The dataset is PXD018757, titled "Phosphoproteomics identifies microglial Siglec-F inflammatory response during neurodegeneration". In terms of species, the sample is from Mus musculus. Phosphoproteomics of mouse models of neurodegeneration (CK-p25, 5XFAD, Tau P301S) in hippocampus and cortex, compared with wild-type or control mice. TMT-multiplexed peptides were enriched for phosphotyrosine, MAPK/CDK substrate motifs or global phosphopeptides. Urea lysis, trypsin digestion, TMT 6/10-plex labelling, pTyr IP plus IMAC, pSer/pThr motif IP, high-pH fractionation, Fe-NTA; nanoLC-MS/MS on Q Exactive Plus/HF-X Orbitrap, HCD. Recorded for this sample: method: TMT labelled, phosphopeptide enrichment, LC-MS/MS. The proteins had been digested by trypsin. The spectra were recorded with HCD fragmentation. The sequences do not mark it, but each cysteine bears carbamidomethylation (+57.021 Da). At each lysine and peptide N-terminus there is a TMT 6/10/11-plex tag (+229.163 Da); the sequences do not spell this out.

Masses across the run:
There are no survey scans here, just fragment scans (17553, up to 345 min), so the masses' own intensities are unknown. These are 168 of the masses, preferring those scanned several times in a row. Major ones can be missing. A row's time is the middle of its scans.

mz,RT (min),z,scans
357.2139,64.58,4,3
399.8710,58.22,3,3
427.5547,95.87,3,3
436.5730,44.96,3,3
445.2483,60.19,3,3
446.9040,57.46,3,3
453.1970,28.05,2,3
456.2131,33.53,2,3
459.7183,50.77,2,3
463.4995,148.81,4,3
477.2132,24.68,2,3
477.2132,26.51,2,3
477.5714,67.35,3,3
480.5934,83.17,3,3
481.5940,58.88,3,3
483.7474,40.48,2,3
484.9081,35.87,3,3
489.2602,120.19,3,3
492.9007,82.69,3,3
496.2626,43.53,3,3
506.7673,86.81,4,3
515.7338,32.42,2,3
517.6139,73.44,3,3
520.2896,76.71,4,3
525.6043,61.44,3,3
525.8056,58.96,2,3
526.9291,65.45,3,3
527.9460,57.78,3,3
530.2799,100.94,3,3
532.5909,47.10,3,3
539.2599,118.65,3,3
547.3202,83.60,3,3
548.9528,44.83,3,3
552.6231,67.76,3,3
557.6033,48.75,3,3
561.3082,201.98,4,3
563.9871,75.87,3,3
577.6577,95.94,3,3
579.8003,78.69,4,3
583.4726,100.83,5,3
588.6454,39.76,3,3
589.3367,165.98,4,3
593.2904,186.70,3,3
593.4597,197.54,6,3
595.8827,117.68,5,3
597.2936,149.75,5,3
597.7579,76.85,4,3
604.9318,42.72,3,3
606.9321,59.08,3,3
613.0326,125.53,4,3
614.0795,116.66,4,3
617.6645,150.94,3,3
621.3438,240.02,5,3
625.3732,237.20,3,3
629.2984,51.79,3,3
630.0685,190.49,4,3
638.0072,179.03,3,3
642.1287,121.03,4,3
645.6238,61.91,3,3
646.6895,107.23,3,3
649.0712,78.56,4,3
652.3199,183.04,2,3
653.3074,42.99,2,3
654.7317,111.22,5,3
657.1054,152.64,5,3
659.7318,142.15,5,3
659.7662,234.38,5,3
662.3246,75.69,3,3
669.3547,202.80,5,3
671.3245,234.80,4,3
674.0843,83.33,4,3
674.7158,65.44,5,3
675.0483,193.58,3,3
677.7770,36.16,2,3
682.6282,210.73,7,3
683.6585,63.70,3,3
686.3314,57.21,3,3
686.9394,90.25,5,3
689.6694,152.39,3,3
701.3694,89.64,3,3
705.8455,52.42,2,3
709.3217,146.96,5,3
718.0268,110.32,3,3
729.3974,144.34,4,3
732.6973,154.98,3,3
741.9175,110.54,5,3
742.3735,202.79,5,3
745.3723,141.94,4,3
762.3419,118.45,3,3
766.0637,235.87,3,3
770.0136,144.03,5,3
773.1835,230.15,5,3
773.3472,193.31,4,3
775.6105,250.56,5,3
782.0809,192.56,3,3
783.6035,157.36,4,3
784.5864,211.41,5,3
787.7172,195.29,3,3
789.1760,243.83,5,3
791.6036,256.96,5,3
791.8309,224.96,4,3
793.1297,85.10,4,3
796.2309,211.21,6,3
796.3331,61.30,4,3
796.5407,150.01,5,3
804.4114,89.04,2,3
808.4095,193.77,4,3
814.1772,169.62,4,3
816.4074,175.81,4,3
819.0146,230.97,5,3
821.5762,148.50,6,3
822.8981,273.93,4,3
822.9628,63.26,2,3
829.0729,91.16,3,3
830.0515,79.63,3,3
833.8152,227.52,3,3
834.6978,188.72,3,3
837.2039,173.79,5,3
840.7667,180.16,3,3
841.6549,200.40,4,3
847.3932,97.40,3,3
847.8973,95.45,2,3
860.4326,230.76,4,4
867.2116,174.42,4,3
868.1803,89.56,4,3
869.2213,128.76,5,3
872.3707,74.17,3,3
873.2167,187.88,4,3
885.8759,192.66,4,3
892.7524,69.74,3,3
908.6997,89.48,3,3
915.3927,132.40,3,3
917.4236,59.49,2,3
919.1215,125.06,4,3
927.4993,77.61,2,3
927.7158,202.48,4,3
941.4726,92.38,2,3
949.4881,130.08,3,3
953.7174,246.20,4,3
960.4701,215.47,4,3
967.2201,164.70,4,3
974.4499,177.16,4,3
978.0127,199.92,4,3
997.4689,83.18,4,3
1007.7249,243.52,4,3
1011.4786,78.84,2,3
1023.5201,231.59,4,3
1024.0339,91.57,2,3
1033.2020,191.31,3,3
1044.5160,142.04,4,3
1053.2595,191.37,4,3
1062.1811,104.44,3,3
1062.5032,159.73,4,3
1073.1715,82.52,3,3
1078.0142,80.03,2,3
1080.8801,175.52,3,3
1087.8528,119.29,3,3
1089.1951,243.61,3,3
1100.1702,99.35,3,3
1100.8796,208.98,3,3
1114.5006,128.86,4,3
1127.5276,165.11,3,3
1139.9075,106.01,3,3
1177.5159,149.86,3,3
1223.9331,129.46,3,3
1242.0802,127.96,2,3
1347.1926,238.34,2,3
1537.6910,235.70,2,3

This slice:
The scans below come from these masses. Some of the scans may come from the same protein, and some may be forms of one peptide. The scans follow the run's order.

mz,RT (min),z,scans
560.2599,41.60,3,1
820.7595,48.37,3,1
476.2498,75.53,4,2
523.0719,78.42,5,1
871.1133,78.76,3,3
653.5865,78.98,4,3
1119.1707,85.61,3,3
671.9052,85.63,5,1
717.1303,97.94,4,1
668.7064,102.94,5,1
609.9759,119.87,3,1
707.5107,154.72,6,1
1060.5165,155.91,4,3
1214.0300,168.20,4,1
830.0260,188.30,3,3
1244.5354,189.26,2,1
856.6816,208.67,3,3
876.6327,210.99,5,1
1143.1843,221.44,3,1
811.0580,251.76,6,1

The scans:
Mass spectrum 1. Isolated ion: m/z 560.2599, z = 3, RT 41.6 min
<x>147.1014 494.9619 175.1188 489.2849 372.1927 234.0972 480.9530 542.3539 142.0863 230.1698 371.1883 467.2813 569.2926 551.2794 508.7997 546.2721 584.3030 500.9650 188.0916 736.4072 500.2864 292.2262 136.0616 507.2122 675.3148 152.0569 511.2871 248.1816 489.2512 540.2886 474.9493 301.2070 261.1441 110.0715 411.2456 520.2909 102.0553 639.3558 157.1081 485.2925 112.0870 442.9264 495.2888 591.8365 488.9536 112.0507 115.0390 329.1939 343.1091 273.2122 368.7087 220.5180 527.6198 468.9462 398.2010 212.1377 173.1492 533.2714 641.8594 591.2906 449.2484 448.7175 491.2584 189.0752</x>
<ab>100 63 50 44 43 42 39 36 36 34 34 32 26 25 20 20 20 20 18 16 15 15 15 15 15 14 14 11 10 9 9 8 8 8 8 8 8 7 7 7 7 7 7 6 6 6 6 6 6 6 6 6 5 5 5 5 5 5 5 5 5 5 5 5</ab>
Peak identities: y1 +R at 175.1188, y3 +HV at 411.2456, y4 +E at 540.2886, y5 +V at 639.3558, y6 +P at 736.4072, y6 2+ at 368.7087, b3 +SGD at 489.2512, b4 +G at 546.2721, b5 +E at 675.3148, y1-H2O at 157.1081, Imm-E at 102.0553, Imm-H at 110.0715, Imm-R-NH3 at 112.0870, cleaved tag at 230.1698
Proposed sequence: SGDGEST[Phospho]PVEHVR - uncertain / SGDGES[Phospho]TPVEHVR - outside chance
These differ only in where the modification sits.
Protein: Cytoplasmic FMR1-interacting protein 1 (Cyfip1, Q7TMB8)

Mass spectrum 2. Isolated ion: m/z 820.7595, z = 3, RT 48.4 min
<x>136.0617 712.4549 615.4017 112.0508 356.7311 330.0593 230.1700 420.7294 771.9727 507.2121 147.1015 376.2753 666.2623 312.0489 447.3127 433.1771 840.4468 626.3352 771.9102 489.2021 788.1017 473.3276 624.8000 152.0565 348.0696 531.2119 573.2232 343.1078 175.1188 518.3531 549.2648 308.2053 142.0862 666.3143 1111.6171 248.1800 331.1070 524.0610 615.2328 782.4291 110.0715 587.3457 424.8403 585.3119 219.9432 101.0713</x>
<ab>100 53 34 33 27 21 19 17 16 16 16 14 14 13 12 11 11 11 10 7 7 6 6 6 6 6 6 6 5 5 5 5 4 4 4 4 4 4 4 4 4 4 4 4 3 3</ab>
Peak identities: y1 +K at 376.2753, y2 +A at 447.3127, y3 +A at 518.3531, y4 +P at 615.4017, y4 2+ at 308.2053, y5 +P at 712.4549, y5 2+ at 356.7311, b3 +NSR at 587.3457, b9 2+ at 624.8000, b6-H3PO4 at 840.4468, b6-H3PO4 2+ at 420.7294, b10-H3PO4 2+ at 626.3352, b10-H2O 2+ at 666.3143, precursor-H3PO4 3+ at 788.1017, Imm-Q at 101.0713, cleaved tag at 230.1700
Proposed sequence: NSRPSS[Phospho]PVNTPSSQPPAAK - probable / NSRPS[Phospho]SPVNTPSSQPPAAK - outside chance
These differ only in where the modification sits.
Protein: Protein enabled homolog (Enah, Q03173)

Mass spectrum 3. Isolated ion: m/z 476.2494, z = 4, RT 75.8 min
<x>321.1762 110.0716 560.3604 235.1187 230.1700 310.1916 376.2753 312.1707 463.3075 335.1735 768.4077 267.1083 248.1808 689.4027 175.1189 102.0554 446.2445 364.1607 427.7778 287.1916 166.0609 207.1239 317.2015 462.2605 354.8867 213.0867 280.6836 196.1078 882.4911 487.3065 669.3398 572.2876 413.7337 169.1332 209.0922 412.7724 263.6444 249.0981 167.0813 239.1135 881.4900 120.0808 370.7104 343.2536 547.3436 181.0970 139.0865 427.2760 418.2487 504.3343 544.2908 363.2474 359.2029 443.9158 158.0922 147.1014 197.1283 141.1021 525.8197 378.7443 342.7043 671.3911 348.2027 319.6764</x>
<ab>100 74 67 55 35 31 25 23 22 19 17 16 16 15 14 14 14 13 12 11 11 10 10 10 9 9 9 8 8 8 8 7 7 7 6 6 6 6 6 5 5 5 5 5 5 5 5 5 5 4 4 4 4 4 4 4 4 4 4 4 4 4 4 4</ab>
Peak identities: y1 +K at 376.2753, y2 +S at 463.3075, y3 +P at 560.3604, y3 2+ at 280.6836, y4 +E at 689.4027, y5 2+ +H at 413.7337, y6 2+ +P at 462.2605, b1 +S at 317.2015, b2 +E at 446.2445, y4-H2O at 671.3911, b4-H3PO4 at 572.2876, b5-H3PO4 at 669.3398, b6-H3PO4 at 768.4077, b7-H3PO4 at 881.4900, a2 at 418.2487, int. LPH at 348.2027, int. PHE at 364.1607, Imm-E at 102.0554, Imm-H at 110.0716, cleaved tag at 230.1700
Proposed sequence: SEGS[Phospho]PVLPHEPSK - secure
Protein: Traf2 and NCK-interacting protein kinase (Tnik, P83510)

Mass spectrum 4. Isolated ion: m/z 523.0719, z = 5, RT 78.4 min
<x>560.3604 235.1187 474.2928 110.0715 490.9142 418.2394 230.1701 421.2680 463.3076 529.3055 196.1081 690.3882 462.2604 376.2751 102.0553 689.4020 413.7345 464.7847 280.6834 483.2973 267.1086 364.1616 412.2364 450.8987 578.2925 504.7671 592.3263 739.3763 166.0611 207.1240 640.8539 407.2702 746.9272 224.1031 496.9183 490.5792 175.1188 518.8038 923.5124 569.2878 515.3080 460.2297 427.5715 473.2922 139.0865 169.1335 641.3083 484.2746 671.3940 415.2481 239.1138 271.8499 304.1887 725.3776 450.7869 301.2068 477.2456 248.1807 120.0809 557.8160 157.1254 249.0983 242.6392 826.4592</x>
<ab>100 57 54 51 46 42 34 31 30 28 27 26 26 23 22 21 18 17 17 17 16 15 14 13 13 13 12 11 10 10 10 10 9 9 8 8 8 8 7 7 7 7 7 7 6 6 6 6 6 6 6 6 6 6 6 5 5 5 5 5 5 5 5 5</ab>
Compared with scan 3, this peptide measures about 709.35 Da heavier. The peaks in common include scan 3's y1, y2, y3, y3 2+, y4, y5 2+ and y6 2+.
Peak identities: y1 +K at 376.2751, y2 +S at 463.3076, y3 +P at 560.3604, y3 2+ at 280.6834, y4 +E at 689.4020, y5 +H at 826.4592, y5 2+ at 413.7345, y6 +P at 923.5124, y6 2+ at 462.2604, y7 2+ +L at 518.8038, b1 +A at 301.2068, b2 +N at 415.2481, b6 2+ at 578.2925, y4-H2O at 671.3940, b3-H3PO4 at 484.2746, b4-H3PO4 2+ at 421.2680, b5-H3PO4 2+ at 464.7847, b5-H2O 2+ at 504.7671, b6-H3PO4 2+ at 529.3055, b6-H2O 2+ at 569.2878, b7-H3PO4 2+ at 557.8160, b8-H3PO4 2+ at 641.3083, b10-H3PO4 2+ at 739.3763, int. PH-CO at 207.1240, int. PH at 235.1187, int. HE-CO at 239.1138, int. HE-H2O at 249.0983, int. HE at 267.1086, int. PHE at 364.1616, int. LPHE at 477.2456, Imm-E at 102.0553, Imm-H at 110.0715, cleaved tag at 230.1701
Proposed sequence: ANS[Phospho]KSEGS[Phospho]PVLPHEPSK - probable / ANSKS[Phospho]EGS[Phospho]PVLPHEPSK - outside chance
These differ only in where the modification sits.
Protein: Traf2 and NCK-interacting protein kinase (Tnik, P83510)

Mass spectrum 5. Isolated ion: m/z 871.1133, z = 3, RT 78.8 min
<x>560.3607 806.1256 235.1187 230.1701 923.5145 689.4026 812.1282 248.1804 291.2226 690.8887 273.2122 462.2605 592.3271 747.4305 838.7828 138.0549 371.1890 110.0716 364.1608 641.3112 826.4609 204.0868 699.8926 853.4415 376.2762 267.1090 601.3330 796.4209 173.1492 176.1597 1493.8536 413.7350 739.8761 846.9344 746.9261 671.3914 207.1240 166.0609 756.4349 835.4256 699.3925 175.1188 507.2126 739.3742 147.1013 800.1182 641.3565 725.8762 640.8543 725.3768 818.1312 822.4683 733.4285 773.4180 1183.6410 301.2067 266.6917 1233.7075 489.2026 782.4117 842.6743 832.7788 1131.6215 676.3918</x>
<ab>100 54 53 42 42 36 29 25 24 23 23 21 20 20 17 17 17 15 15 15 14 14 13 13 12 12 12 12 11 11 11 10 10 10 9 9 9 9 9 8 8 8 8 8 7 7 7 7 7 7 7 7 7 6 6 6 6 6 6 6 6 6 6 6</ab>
Peak identities: y1 +K at 376.2762, y3 +PS at 560.3607, y4 +E at 689.4026, y5 +H at 826.4609, y5 2+ at 413.7350, y6 +P at 923.5145, y6 2+ at 462.2605, b1 +A at 301.2067, y4-H2O at 671.3914, b8-H3PO4 2+ at 641.3112, b10-H3PO4 2+ at 739.3742, a1 at 273.2122, int. PHE at 364.1608, Imm-H at 110.0716, cleaved tag at 230.1701, b10-H3PO4 2+ iso1 at 739.8761
Proposed sequence: ANS[Phospho]KSEGS[Phospho]PVLPHEPSK - uncertain / ANSKS[Phospho]EGS[Phospho]PVLPHEPSK - uncertain / ANS[Phospho]KS[Phospho]EGSPVLPHEPSK - outside chance
These differ only in where the modification sits.
Protein: Traf2 and NCK-interacting protein kinase (Tnik, P83510)

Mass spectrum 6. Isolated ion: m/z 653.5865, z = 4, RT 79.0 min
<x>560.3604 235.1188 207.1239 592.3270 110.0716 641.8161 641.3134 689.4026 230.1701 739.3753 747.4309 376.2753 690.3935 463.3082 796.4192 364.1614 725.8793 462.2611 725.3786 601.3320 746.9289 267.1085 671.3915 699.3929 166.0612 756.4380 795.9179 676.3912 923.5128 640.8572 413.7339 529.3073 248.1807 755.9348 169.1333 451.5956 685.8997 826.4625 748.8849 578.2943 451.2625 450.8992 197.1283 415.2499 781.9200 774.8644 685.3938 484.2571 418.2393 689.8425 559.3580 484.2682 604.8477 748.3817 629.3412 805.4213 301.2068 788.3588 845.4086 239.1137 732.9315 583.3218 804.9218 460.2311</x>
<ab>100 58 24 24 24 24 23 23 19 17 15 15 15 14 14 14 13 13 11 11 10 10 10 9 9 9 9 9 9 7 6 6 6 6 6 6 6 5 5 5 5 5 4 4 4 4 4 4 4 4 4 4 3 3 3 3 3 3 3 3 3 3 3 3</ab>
Same neutral mass as scan 4, at another charge. Shared peaks include scan 4's y1, y2, y3, y4, y5, y5 2+, y6 and y6 2+.
Peak identities: y1 +K at 376.2753, y2 +S at 463.3082, y3 +P at 560.3604, y4 +E at 689.4026, y5 +H at 826.4625, y5 2+ at 413.7339, y6 +P at 923.5128, y6 2+ at 462.2611, b1 +A at 301.2068, b2 +N at 415.2499, b6 2+ at 578.2943, b10 2+ at 788.3588, y4-H2O at 671.3915, b3-H3PO4 at 484.2682, b6-H3PO4 2+ at 529.3073, b8-H3PO4 2+ at 641.3134, b9-H3PO4 2+ at 689.8425, b10-H3PO4 2+ at 739.3753, b11-H3PO4 2+ at 795.9179, int. PV-CO at 169.1333, int. PV at 197.1283, int. PH-CO at 207.1239, int. PH at 235.1188, int. HE-CO at 239.1137, int. HE at 267.1085, int. PHE at 364.1614, Imm-H at 110.0716, cleaved tag at 230.1701, b8-H3PO4 2+ iso1 at 641.8161, b11-H3PO4 2+ iso1 at 796.4192
Proposed sequence: ANS[Phospho]KSEGS[Phospho]PVLPHEPSK - favoured / ANSKS[Phospho]EGS[Phospho]PVLPHEPSK - outside chance
These differ only in where the modification sits.
Protein: Traf2 and NCK-interacting protein kinase (Tnik, P83510)

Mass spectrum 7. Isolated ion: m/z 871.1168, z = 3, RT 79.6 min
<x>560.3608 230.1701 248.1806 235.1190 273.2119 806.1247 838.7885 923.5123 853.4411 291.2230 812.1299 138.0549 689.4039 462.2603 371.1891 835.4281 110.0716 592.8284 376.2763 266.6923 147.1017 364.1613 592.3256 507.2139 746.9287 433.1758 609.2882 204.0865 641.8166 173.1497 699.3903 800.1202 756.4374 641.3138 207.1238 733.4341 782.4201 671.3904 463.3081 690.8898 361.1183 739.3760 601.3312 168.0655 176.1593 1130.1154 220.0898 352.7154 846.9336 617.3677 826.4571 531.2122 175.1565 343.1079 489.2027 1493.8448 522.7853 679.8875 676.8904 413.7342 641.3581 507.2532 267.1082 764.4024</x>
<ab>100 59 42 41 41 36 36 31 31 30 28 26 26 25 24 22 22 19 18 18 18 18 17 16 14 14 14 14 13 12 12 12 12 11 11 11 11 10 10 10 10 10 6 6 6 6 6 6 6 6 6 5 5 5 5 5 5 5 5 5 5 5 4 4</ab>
Same neutral mass as scan 4, in a different charge state. The peaks in common include scan 4's y1, y2, y3, y4, y5, y5 2+, y6 and y6 2+.
Peak identities: y1 +K at 376.2763, y2 +S at 463.3081, y3 +P at 560.3608, y4 +E at 689.4039, y5 +H at 826.4571, y5 2+ at 413.7342, y6 +P at 923.5123, y6 2+ at 462.2603, y4-H2O at 671.3904, y11-H3PO4 2+ at 679.8875, b8-H3PO4 2+ at 641.3138, b10-H3PO4 2+ at 739.3760, a1 at 273.2119, int. PHE at 364.1613, Imm-H at 110.0716, cleaved tag at 230.1701, b8-H3PO4 2+ iso1 at 641.8166
Proposed sequence: ANS[Phospho]KSEGS[Phospho]PVLPHEPSK - uncertain / ANSKS[Phospho]EGS[Phospho]PVLPHEPSK - uncertain
These differ only in where the modification sits.
Protein: Traf2 and NCK-interacting protein kinase (Tnik, P83510)

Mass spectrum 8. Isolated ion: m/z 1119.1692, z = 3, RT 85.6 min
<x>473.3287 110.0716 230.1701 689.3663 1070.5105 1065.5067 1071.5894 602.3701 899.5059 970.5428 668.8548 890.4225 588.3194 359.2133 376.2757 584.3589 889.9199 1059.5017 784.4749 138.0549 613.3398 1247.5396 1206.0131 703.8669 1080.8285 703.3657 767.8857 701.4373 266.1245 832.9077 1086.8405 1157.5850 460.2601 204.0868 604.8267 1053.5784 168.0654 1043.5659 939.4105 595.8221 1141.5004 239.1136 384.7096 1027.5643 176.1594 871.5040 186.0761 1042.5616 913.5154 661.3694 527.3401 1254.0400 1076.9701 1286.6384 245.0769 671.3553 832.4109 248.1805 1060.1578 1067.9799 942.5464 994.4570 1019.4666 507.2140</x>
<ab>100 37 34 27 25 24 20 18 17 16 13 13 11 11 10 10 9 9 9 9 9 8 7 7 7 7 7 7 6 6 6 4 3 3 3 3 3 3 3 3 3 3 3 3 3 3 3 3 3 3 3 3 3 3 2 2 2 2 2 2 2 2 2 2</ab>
Peak identities: y1 +K at 376.2757, y2 +P at 473.3287, y3 +E at 602.3701, y4 +V at 701.4373, b1 +E at 359.2133, b2 +T at 460.2601, b3 +Q at 588.3194, b4 +T at 689.3663, b6 +PL at 899.5059, b7 +A at 970.5428, b8 +T at 1071.5894, b9 2+ +H at 604.8267, b10 2+ +Q at 668.8548, y3-H2O at 584.3589, y5-CH4SO at 784.4749, y6-CH4SO at 913.5154, y7-CH4SO at 1042.5616, y8-CH4SO at 1157.5850, y9-CH4SO at 1286.6384, b4-H2O at 671.3553, b8-H2O at 1053.5784, b9-H2O 2+ at 595.8221, b11-H3PO4 2+ at 703.3657, b12-H3PO4 2+ at 767.8857, b13-H3PO4 2+ at 832.4109, b14-H3PO4 2+ at 889.9199, a4 at 661.3694, a6 at 871.5040, a7 at 942.5464, int. TH at 239.1136, int. ED at 245.0769, int. HQ at 266.1245, Imm-H at 110.0716, cleaved tag at 230.1701, b11-H3PO4 2+ iso1 at 703.8669, b14-H3PO4 2+ iso1 at 890.4225, y7-CH4SO iso1 at 1043.5659
Proposed sequence: ETQTPLATHQS[Phospho]EEDEEDEEM[Oxidation]VEPK - secure
Protein: Cytoplasmic dynein 1 intermediate chain 1 (Dync1i1, O88485)

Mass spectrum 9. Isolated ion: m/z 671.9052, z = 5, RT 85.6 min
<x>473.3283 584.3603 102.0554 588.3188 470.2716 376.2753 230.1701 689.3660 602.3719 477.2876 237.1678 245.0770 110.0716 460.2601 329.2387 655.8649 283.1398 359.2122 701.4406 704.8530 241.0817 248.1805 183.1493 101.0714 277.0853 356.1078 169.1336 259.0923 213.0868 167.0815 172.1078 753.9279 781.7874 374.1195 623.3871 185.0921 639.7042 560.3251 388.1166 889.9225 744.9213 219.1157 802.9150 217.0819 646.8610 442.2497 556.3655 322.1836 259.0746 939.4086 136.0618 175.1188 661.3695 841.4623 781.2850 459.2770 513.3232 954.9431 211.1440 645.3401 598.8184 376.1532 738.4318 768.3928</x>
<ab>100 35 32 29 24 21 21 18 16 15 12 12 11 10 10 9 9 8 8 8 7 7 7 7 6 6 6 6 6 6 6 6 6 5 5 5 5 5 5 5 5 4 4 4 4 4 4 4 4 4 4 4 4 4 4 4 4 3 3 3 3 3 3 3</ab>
The same neutral mass as scan 8, in a different charge state and at about the same time. The peaks in common include scan 8's b1, b2, b3, b4, y1, y2, y3 and y4.
Peak identities: y1 +K at 376.2753, y2 +P at 473.3283, y2 2+ at 237.1678, y3 +E at 602.3719, y4 +V at 701.4406, b1 +E at 359.2122, b2 +T at 460.2601, b3 +Q at 588.3188, b4 +T at 689.3660, y3-H2O at 584.3603, b2-H2O at 442.2497, b14-H3PO4 2+ at 889.9225, a3 at 560.3251, a4 at 661.3695, int. PL-CO at 183.1493, int. PL at 211.1440, int. ED-CO at 217.0819, int. EE-H2O at 241.0817, int. ED at 245.0770, int. EM[Oxidation]-H2O at 259.0746, int. EE at 259.0923, int. EM[Oxidation] at 277.0853, int. EED-H2O at 356.1078, int. EED at 374.1195, int. EM[Oxidation]V at 376.1532, Imm-Q at 101.0714, Imm-E at 102.0554, Imm-H at 110.0716, cleaved tag at 230.1701
Proposed sequence: ETQTPLATHQS[Phospho]EEDEEDEEM[Oxidation]VEPK - uncertain / ETQTPLAT[Phospho]HQSEEDEEDEEM[Oxidation]VEPK - outside chance
These differ only in where the modification sits.
Protein: Cytoplasmic dynein 1 intermediate chain 1 (Dync1i1, O88485)

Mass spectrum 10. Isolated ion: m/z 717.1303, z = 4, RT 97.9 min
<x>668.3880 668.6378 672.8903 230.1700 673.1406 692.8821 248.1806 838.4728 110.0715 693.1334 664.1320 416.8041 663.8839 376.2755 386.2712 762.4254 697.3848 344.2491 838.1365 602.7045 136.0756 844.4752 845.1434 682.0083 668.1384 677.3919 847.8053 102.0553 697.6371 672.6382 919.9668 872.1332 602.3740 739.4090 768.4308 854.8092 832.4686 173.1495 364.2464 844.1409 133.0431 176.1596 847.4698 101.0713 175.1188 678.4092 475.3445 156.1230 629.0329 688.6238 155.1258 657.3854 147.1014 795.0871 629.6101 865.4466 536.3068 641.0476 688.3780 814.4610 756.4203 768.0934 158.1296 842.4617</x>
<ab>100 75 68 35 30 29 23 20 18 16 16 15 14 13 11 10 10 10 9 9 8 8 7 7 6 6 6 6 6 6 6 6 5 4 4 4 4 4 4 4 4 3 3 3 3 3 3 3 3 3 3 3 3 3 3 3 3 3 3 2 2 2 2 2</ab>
Peak identities: y1 +K at 376.2755, y2 +V at 475.3445, y3 2+ +K at 416.8041, y9 3+ at 602.3740, b1 +R at 386.2712, Imm-E at 102.0553, cleaved tag at 230.1700, y9 3+ iso1 at 602.7045
Proposed sequence: RPS[Phospho]ES[Phospho]DKEEELDKVK - probable
Protein: A-kinase anchor protein 12 (Akap12, Q9WTQ5)

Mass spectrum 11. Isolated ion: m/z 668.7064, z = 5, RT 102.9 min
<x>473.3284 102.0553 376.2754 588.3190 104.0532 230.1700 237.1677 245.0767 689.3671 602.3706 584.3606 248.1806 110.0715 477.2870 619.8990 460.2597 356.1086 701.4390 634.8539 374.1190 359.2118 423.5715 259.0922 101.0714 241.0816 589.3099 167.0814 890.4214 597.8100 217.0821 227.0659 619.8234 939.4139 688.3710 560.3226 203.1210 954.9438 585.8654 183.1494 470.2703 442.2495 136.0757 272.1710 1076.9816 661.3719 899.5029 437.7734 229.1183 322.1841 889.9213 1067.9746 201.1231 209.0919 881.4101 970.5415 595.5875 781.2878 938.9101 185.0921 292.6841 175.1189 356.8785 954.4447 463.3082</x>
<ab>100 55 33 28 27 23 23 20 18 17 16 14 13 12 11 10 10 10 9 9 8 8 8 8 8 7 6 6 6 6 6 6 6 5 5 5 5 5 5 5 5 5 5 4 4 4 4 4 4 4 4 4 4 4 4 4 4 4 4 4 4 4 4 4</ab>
Relative to scan 8, this peptide measures about 15.99 Da lighter. Recurring here: scan 8's b3, b4, b6, b7, y1, y2, y3 and y4.
Peak identities: y1 +K at 376.2754, y2 +P at 473.3284, y2 2+ at 237.1677, y3 +E at 602.3706, y4 +V at 701.4390, b1 +E at 359.2118, b2 +T at 460.2597, b3 +Q at 588.3190, b4 +T at 689.3671, b6 +PL at 899.5029, b7 +A at 970.5415, b14 2+ at 938.9101, y3-H2O at 584.3606, y3-H2O 2+ at 292.6841, b2-H2O at 442.2495, b14-H3PO4 2+ at 889.9213, b15-H3PO4 2+ at 954.4447, a3 at 560.3226, a4 at 661.3719, int. VE-CO at 201.1231, int. ED-CO at 217.0821, int. ED-H2O at 227.0659, int. VE at 229.1183, int. EE-H2O at 241.0816, int. ED at 245.0767, int. EE at 259.0922, int. EED-H2O at 356.1086, int. EED at 374.1190, Imm-Q at 101.0714, Imm-E at 102.0553, Imm-M at 104.0532, Imm-H at 110.0715, cleaved tag at 230.1700, b14-H3PO4 2+ iso1 at 890.4214, b14 2+ iso1 at 939.4139, b15-H3PO4 2+ iso1 at 954.9438
Proposed sequence: ETQTPLATHQS[Phospho]EEDEEDEEMVEPK - uncertain / ETQTPLAT[Phospho]HQSEEDEEDEEMVEPK - uncertain
These differ only in where the modification sits.
Protein: Cytoplasmic dynein 1 intermediate chain 1 (Dync1i1, O88485)

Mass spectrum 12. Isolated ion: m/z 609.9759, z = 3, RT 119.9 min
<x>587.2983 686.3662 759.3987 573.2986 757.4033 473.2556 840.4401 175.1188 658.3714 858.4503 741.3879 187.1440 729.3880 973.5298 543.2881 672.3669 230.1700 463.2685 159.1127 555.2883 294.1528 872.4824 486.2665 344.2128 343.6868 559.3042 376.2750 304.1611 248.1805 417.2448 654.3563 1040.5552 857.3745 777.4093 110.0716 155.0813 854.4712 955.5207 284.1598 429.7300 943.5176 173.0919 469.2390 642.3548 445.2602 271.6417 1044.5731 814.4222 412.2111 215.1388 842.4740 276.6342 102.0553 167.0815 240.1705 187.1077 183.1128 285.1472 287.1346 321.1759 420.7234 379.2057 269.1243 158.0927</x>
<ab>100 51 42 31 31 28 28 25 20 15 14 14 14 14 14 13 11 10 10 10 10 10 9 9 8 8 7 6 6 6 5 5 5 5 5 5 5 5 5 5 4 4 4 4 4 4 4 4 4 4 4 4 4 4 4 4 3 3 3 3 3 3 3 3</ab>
Peak identities: y1 +R at 175.1188, y2 +E at 304.1611, y3 +L at 417.2448, y7 at 857.3745, b1 +N at 344.2128, b2 +E at 473.2556, b3 +N at 587.2983, b4 +V at 686.3662, b5 +A at 757.4033, b6 +T at 858.4503, y1-NH3 at 158.0927, y2-NH3 at 287.1346, y4-H2O at 486.2665, y5-H3PO4 at 573.2986, y6-H3PO4 at 672.3669, y7-H3PO4 at 759.3987, y8-H3PO4 at 872.4824, y9-H3PO4 at 973.5298, y10-H3PO4 at 1044.5731, b6-H2O at 840.4401, b8-H2O at 1040.5552, a2 at 445.2602, a3 at 559.3042, a4 at 658.3714, int. AT-H2O at 155.0813, int. SV-CO at 159.1127, int. AT at 173.0919, int. SV at 187.1077, int. TL-CO at 187.1440, int. TL at 215.1388, Imm-E at 102.0553, cleaved tag at 230.1700
Proposed sequence: NENVATLSVS[Phospho]SLER - uncertain / NENVATLSVSS[Phospho]LER - uncertain
These differ only in where the modification sits.
Protein: Adhesion G protein-coupled receptor B1 (Adgrb1, Q3UHD1)

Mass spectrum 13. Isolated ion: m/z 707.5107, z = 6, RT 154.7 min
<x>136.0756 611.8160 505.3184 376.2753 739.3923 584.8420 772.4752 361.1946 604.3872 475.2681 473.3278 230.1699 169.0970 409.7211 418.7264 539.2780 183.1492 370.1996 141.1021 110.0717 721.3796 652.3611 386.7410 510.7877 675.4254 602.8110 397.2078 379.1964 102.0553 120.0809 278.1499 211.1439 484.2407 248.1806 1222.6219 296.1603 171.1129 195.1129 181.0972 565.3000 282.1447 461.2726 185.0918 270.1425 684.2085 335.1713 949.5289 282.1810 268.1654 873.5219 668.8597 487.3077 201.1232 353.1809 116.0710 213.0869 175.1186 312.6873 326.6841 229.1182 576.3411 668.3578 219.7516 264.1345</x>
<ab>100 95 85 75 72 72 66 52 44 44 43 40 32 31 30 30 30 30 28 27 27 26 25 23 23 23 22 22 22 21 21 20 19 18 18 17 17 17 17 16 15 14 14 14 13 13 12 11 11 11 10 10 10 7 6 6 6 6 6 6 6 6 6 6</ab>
Peak identities: no ion series assigned
Proposed sequence: none found

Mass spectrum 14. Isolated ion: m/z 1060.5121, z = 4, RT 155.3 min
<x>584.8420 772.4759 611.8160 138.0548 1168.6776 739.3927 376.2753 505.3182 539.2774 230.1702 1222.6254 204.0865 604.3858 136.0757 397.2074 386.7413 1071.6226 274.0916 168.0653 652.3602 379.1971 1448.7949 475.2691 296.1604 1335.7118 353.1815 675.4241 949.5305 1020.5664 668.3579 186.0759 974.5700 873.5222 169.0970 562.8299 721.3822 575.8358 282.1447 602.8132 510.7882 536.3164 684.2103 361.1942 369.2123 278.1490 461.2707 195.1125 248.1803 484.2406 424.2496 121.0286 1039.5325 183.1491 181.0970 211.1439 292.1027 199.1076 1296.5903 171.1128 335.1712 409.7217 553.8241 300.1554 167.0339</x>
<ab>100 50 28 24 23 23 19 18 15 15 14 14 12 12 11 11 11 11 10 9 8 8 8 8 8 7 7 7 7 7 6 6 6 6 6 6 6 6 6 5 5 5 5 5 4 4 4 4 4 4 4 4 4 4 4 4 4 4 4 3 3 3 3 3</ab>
Peak identities: no ion series assigned
Proposed sequence: unknown

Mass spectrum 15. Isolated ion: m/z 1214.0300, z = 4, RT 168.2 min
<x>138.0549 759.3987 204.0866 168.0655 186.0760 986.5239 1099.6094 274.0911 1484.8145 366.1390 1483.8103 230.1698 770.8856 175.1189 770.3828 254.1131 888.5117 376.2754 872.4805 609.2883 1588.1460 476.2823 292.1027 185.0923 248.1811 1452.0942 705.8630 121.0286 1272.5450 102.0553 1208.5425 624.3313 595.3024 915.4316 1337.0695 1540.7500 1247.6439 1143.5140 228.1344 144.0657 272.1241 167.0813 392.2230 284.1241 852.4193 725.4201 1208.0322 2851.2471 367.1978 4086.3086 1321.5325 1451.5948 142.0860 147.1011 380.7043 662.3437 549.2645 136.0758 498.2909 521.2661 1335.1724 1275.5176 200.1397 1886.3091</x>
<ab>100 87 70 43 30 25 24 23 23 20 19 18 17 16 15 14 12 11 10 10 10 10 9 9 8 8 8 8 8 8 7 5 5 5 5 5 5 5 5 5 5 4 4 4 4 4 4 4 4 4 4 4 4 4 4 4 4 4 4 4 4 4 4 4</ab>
Peak identities: y1 +R at 175.1189, y4 +STL at 476.2823, y6 +GE at 662.3437, y7 +P at 759.3987, y8 +L at 872.4805, y9 +N at 986.5239, y10 +L at 1099.6094, y14 at 1483.8103, b4 at 888.5117, b7 +ETE at 1247.6439, b7 2+ at 624.3313, b8 2+ +Y at 705.8630, b9 2+ +E at 770.3828, b20 2+ at 1451.5948, b12-NH3 2+ at 915.4316, b18-NH3 2+ at 1321.5325, int. PSS-H2O at 254.1131, int. PSS at 272.1241, int. GEP at 284.1241, int. PSSIL at 498.2909, Imm-E at 102.0553, Imm-Y at 136.0758, cleaved tag at 230.1698, b9 2+ iso1 at 770.8856, b20 2+ iso1 at 1452.0942, y14 iso1 at 1484.8145
Proposed sequence: GEKDETEYEYSGS[Phospho]EEEEEENDS[Phospho]GEPSSILNLPGESTLR - outside chance / GEKDETEYEYS[Phospho]GSEEEEEENDS[Phospho]GEPSSILNLPGESTLR - outside chance / GEKDETEYEY[Phospho]SGSEEEEEENDS[Phospho]GEPSSILNLPGESTLR - outside chance / GEKDETEYEYS[Phospho]GS[Phospho]EEEEEENDSGEPSSILNLPGESTLR - outside chance
These differ only in where the modification sits.
Protein: Traf2 and NCK-interacting protein kinase (Tnik, P83510), if the peptide is right

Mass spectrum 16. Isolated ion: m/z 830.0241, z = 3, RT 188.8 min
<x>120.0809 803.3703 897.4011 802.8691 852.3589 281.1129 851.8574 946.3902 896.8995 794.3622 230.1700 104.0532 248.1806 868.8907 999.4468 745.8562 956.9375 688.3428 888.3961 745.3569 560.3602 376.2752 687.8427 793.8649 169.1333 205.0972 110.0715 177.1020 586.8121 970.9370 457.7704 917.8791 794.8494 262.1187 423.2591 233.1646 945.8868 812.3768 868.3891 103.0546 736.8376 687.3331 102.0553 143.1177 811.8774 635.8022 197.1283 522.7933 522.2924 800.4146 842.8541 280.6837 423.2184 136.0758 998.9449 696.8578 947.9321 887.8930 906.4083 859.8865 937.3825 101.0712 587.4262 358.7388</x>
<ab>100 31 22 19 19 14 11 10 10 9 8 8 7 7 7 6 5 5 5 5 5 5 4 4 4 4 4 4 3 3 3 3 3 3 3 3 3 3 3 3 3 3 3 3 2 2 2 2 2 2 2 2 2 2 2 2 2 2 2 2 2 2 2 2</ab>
Peak identities: y2 +FD at 281.1129, b1 +K at 587.4262, b2 2+ +E at 358.7388, b3 2+ +E at 423.2591, b6 2+ +S[Phospho]EE at 635.8022, b8 2+ +SD at 736.8376, b10 2+ +DD at 851.8574, b12 2+ +MG at 945.8868, b4-H3PO4 2+ at 457.7704, b5-H3PO4 2+ at 522.2924, b6-H3PO4 2+ at 586.8121, b8-H3PO4 2+ at 687.8427, b9-H3PO4 2+ at 745.3569, b10-H3PO4 2+ at 802.8691, b10-H2O 2+ at 842.8541, b11-H3PO4 2+ at 868.3891, b12-H3PO4 2+ at 896.8995, b12-NH3 2+ at 937.3825, b14-H3PO4 2+ at 998.9449, int. GF-CO at 177.1020, int. GF at 205.0972, int. GFG at 262.1187, Imm-E at 102.0553, Imm-M at 104.0532, Imm-F at 120.0809, cleaved tag at 230.1700, b5-H3PO4 2+ iso1 at 522.7933, b8-H3PO4 2+ iso1 at 688.3428, b9-H3PO4 2+ iso1 at 745.8562, b10-H3PO4 2+ iso1 at 803.3703, b10 2+ iso1 at 852.3589
Proposed sequence: KEES[Phospho]EESDDDMGFGLFD - secure
Protein: Large ribosomal subunit protein P2 (Rplp2, P99027)

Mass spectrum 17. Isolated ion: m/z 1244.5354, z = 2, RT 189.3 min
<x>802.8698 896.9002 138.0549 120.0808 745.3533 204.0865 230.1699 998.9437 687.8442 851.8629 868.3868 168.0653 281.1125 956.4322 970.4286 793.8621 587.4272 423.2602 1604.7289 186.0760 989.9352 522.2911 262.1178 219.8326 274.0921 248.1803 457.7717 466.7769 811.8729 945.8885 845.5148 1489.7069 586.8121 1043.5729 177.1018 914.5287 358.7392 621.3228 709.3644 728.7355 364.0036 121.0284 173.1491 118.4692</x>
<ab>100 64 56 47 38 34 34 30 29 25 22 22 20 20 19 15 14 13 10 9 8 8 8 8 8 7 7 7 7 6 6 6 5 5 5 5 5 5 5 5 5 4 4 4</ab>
The same neutral mass as scan 16, in a different charge state and at about the same time. The peaks in common include that scan's b1, b10 2+, b12 2+ and y2.
Peak identities: y2 +FD at 281.1125, b1 +K at 587.4272, b3 +EE at 845.5148, b10 2+ at 851.8629, b12 2+ +MG at 945.8885, b4-H3PO4 at 914.5287, b5-H3PO4 at 1043.5729, b8-H3PO4 2+ at 687.8442, b9-H3PO4 at 1489.7069, b9-H3PO4 2+ at 745.3533, b10-H3PO4 at 1604.7289, b10-H3PO4 2+ at 802.8698, b11-H3PO4 2+ at 868.3868, b12-H3PO4 2+ at 896.9002, b13-H3PO4 2+ at 970.4286, b14-H3PO4 2+ at 998.9437, int. GFG at 262.1178, Imm-F at 120.0808, cleaved tag at 230.1699
Proposed sequence: KEES[Phospho]EESDDDMGFGLFD - secure
Protein: Large ribosomal subunit protein P2 (Rplp2, P99027)

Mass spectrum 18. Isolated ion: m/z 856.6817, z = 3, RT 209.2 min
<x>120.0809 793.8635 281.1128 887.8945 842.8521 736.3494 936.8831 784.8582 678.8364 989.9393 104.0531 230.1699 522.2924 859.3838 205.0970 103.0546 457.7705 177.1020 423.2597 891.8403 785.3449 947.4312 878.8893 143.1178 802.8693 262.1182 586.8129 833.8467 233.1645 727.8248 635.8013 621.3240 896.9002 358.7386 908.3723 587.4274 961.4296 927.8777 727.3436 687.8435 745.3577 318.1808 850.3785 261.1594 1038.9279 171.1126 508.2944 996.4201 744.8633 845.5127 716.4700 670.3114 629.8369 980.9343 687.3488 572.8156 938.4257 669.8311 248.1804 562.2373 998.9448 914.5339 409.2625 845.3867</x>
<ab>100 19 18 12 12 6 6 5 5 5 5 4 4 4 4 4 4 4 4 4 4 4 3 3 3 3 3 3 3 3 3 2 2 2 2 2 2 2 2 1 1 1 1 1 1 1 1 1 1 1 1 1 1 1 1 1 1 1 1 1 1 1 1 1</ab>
Relative to scan 17, this peptide measures about 79.97 Da heavier. Recurring here: scan 17's b1, b3 and y2. Moved by the same mass, divided by the ion's charge: scan 17's b10 2+ to 891.8403.
Peak identities: y2 +FD at 281.1128, b1 +K at 587.4274, b2 +E at 716.4700, b2 2+ at 358.7386, b3 +E at 845.5127, b3 2+ at 423.2597, b6 2+ +S[Phospho]EE at 635.8013, b10 2+ at 891.8403, b4-H3PO4 at 914.5339, b4-H3PO4 2+ at 457.7705, b5-H3PO4 2+ at 522.2924, b6-H3PO4 2+ at 586.8129, b7-H3PO4 2+ at 670.3114, b8-H3PO4 2+ at 727.8248, b9-H3PO4 2+ at 785.3449, b10-H3PO4 2+ at 842.8521, b11-H3PO4 2+ at 908.3723, b12-H3PO4 2+ at 936.8831, b14-H3PO4 2+ at 1038.9279, int. GL-CO at 143.1178, int. GL at 171.1126, int. GF-CO at 177.1020, int. GF at 205.0970, int. LF-CO at 233.1645, int. LF at 261.1594, int. GFG at 262.1182, int. FGL at 318.1808, Imm-M at 104.0531, Imm-F at 120.0809, cleaved tag at 230.1699
Proposed sequence: KEES[Phospho]EES[Phospho]DDDMGFGLFD - secure
Protein: Large ribosomal subunit protein P2 (Rplp2, P99027)

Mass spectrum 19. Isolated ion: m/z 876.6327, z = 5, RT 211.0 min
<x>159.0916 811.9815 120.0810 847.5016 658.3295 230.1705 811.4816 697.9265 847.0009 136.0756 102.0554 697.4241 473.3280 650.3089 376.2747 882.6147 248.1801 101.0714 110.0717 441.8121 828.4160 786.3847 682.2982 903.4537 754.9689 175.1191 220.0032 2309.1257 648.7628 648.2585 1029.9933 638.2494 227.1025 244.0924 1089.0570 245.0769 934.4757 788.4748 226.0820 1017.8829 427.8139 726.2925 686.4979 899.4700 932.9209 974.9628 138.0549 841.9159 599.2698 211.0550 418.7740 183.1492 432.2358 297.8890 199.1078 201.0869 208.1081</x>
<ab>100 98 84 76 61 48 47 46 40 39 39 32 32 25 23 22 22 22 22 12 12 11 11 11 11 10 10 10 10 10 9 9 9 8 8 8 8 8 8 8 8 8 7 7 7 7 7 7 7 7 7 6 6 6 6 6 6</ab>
Peak identities: no ion series assigned
Proposed sequence: unknown

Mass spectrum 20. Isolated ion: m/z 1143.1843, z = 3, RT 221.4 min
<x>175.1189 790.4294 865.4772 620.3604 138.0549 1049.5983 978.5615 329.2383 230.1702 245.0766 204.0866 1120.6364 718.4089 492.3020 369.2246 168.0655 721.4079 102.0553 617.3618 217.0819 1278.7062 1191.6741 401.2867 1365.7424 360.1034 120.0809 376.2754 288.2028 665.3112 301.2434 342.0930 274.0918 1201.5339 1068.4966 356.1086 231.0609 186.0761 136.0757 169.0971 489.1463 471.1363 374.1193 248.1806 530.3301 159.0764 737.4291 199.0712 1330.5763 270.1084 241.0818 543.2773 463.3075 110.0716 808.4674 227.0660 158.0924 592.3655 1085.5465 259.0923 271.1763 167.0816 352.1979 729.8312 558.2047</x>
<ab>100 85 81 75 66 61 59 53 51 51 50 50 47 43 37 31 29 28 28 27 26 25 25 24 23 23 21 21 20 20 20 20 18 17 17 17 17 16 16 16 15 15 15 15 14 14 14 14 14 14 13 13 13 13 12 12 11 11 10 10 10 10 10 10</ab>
Peak identities: y1 +R at 175.1189, y2 +L at 288.2028, y3 +L at 401.2867, y4 +E at 530.3301, y5 +S at 617.3618, y6 +T at 718.4089, y7 +F at 865.4772, y8 +L at 978.5615, y9 +A at 1049.5983, y10 +A at 1120.6364, y11 +A at 1191.6741, y12 +S at 1278.7062, y13 +S at 1365.7424, b1 +V at 329.2383, b2 +Y at 492.3020, b3 +Q at 620.3604, b4 +T at 721.4079, b8 at 1201.5339, b9 +E at 1330.5763, y1-NH3 at 158.0924, y2-NH3 at 271.1763, b5-H3PO4 at 790.4294, b7-H2O at 1068.4966, a1 at 301.2434, a3 at 592.3655, int. SA at 159.0764, int. TD-H2O at 199.0712, int. TD at 217.0819, int. DE-H2O at 227.0660, int. DD at 231.0609, int. EE-H2O at 241.0818, int. DE at 245.0766, int. EE at 259.0923, int. DED-H2O at 342.0930, int. EDE-H2O at 356.1086, int. DED at 360.1034, int. EDE at 374.1193, int. DEDE at 489.1463, int. PTDED at 558.2047, Imm-E at 102.0553, Imm-F at 120.0809, Imm-Y at 136.0757, cleaved tag at 230.1702
Proposed sequence: VYQTS[Phospho]PTDEDEEDDESSAAALFTSELLR - secure
Protein: Traf2 and NCK-interacting protein kinase (Tnik, P83510)

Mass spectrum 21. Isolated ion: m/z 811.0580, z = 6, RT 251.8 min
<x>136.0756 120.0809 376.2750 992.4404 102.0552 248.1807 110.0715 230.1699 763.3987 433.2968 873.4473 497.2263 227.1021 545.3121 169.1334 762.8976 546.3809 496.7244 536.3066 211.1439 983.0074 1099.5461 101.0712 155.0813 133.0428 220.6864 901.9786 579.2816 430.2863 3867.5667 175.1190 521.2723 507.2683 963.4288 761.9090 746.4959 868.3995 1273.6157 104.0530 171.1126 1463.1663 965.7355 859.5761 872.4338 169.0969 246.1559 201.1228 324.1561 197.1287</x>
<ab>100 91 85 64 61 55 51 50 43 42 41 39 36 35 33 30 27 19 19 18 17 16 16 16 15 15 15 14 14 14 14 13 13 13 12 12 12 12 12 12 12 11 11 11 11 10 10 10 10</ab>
Peak identities: no ion series assigned
Proposed sequence: no peptide assigned

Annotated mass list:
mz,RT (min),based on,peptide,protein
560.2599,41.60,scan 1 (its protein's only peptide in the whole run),SGDGEST[Phospho]PVEHVR (site uncertain),Cyfip1 (rests on one peptide)
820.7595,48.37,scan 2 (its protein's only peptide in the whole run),NSRPSS[Phospho]PVNTPSSQPPAAK (site uncertain),Enah (rests on one peptide)
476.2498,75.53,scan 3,SEGS[Phospho]PVLPHEPSK,Tnik
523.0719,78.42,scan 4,ANS[Phospho]KSEGS[Phospho]PVLPHEPSK (site uncertain),Tnik
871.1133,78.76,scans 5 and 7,ANS[Phospho]KSEGS[Phospho]PVLPHEPSK (site uncertain),Tnik
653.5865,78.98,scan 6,ANS[Phospho]KSEGS[Phospho]PVLPHEPSK (site uncertain),Tnik
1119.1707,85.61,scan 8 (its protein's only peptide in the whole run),ETQTPLATHQS[Phospho]EEDEEDEEM[Oxidation]VEPK,Dync1i1 (rests on one peptide)
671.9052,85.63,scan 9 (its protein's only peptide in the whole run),ETQTPLATHQS[Phospho]EEDEEDEEM[Oxidation]VEPK (site uncertain),Dync1i1 (rests on one peptide)
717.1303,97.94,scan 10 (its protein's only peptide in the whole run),RPS[Phospho]ES[Phospho]DKEEELDKVK,Akap12 (rests on one peptide)
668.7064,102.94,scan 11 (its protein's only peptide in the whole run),ETQTPLATHQS[Phospho]EEDEEDEEMVEPK (site uncertain),Dync1i1 (rests on one peptide)
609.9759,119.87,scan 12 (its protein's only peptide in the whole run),NENVATLSVS[Phospho]SLER (site uncertain),Adgrb1 (rests on one peptide)
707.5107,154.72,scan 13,unknown,-
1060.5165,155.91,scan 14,unknown,-
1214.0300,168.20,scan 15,GEKDETEYEYSGS[Phospho]EEEEEENDS[Phospho]GEPSSILNLPGESTLR (only a guess),"Tnik, if the peptide is right"
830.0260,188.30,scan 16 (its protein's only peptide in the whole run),KEES[Phospho]EESDDDMGFGLFD,Rplp2 (rests on one peptide)
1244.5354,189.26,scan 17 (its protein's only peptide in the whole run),KEES[Phospho]EESDDDMGFGLFD,Rplp2 (rests on one peptide)
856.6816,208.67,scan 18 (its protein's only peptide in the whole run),KEES[Phospho]EES[Phospho]DDDMGFGLFD,Rplp2 (rests on one peptide)
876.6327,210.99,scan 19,unknown,-
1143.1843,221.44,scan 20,VYQTS[Phospho]PTDEDEEDDESSAAALFTSELLR,Tnik
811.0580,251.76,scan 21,unknown,-

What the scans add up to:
- Scans 3, 4, 5, 6, 7 and 20: 3 peptides of Traf2 and NCK-interacting protein kinase (Tnik, P83510). These scans cover residues 733-749 and 944-971 of its 1323 residues. Scan 15 may belong here too.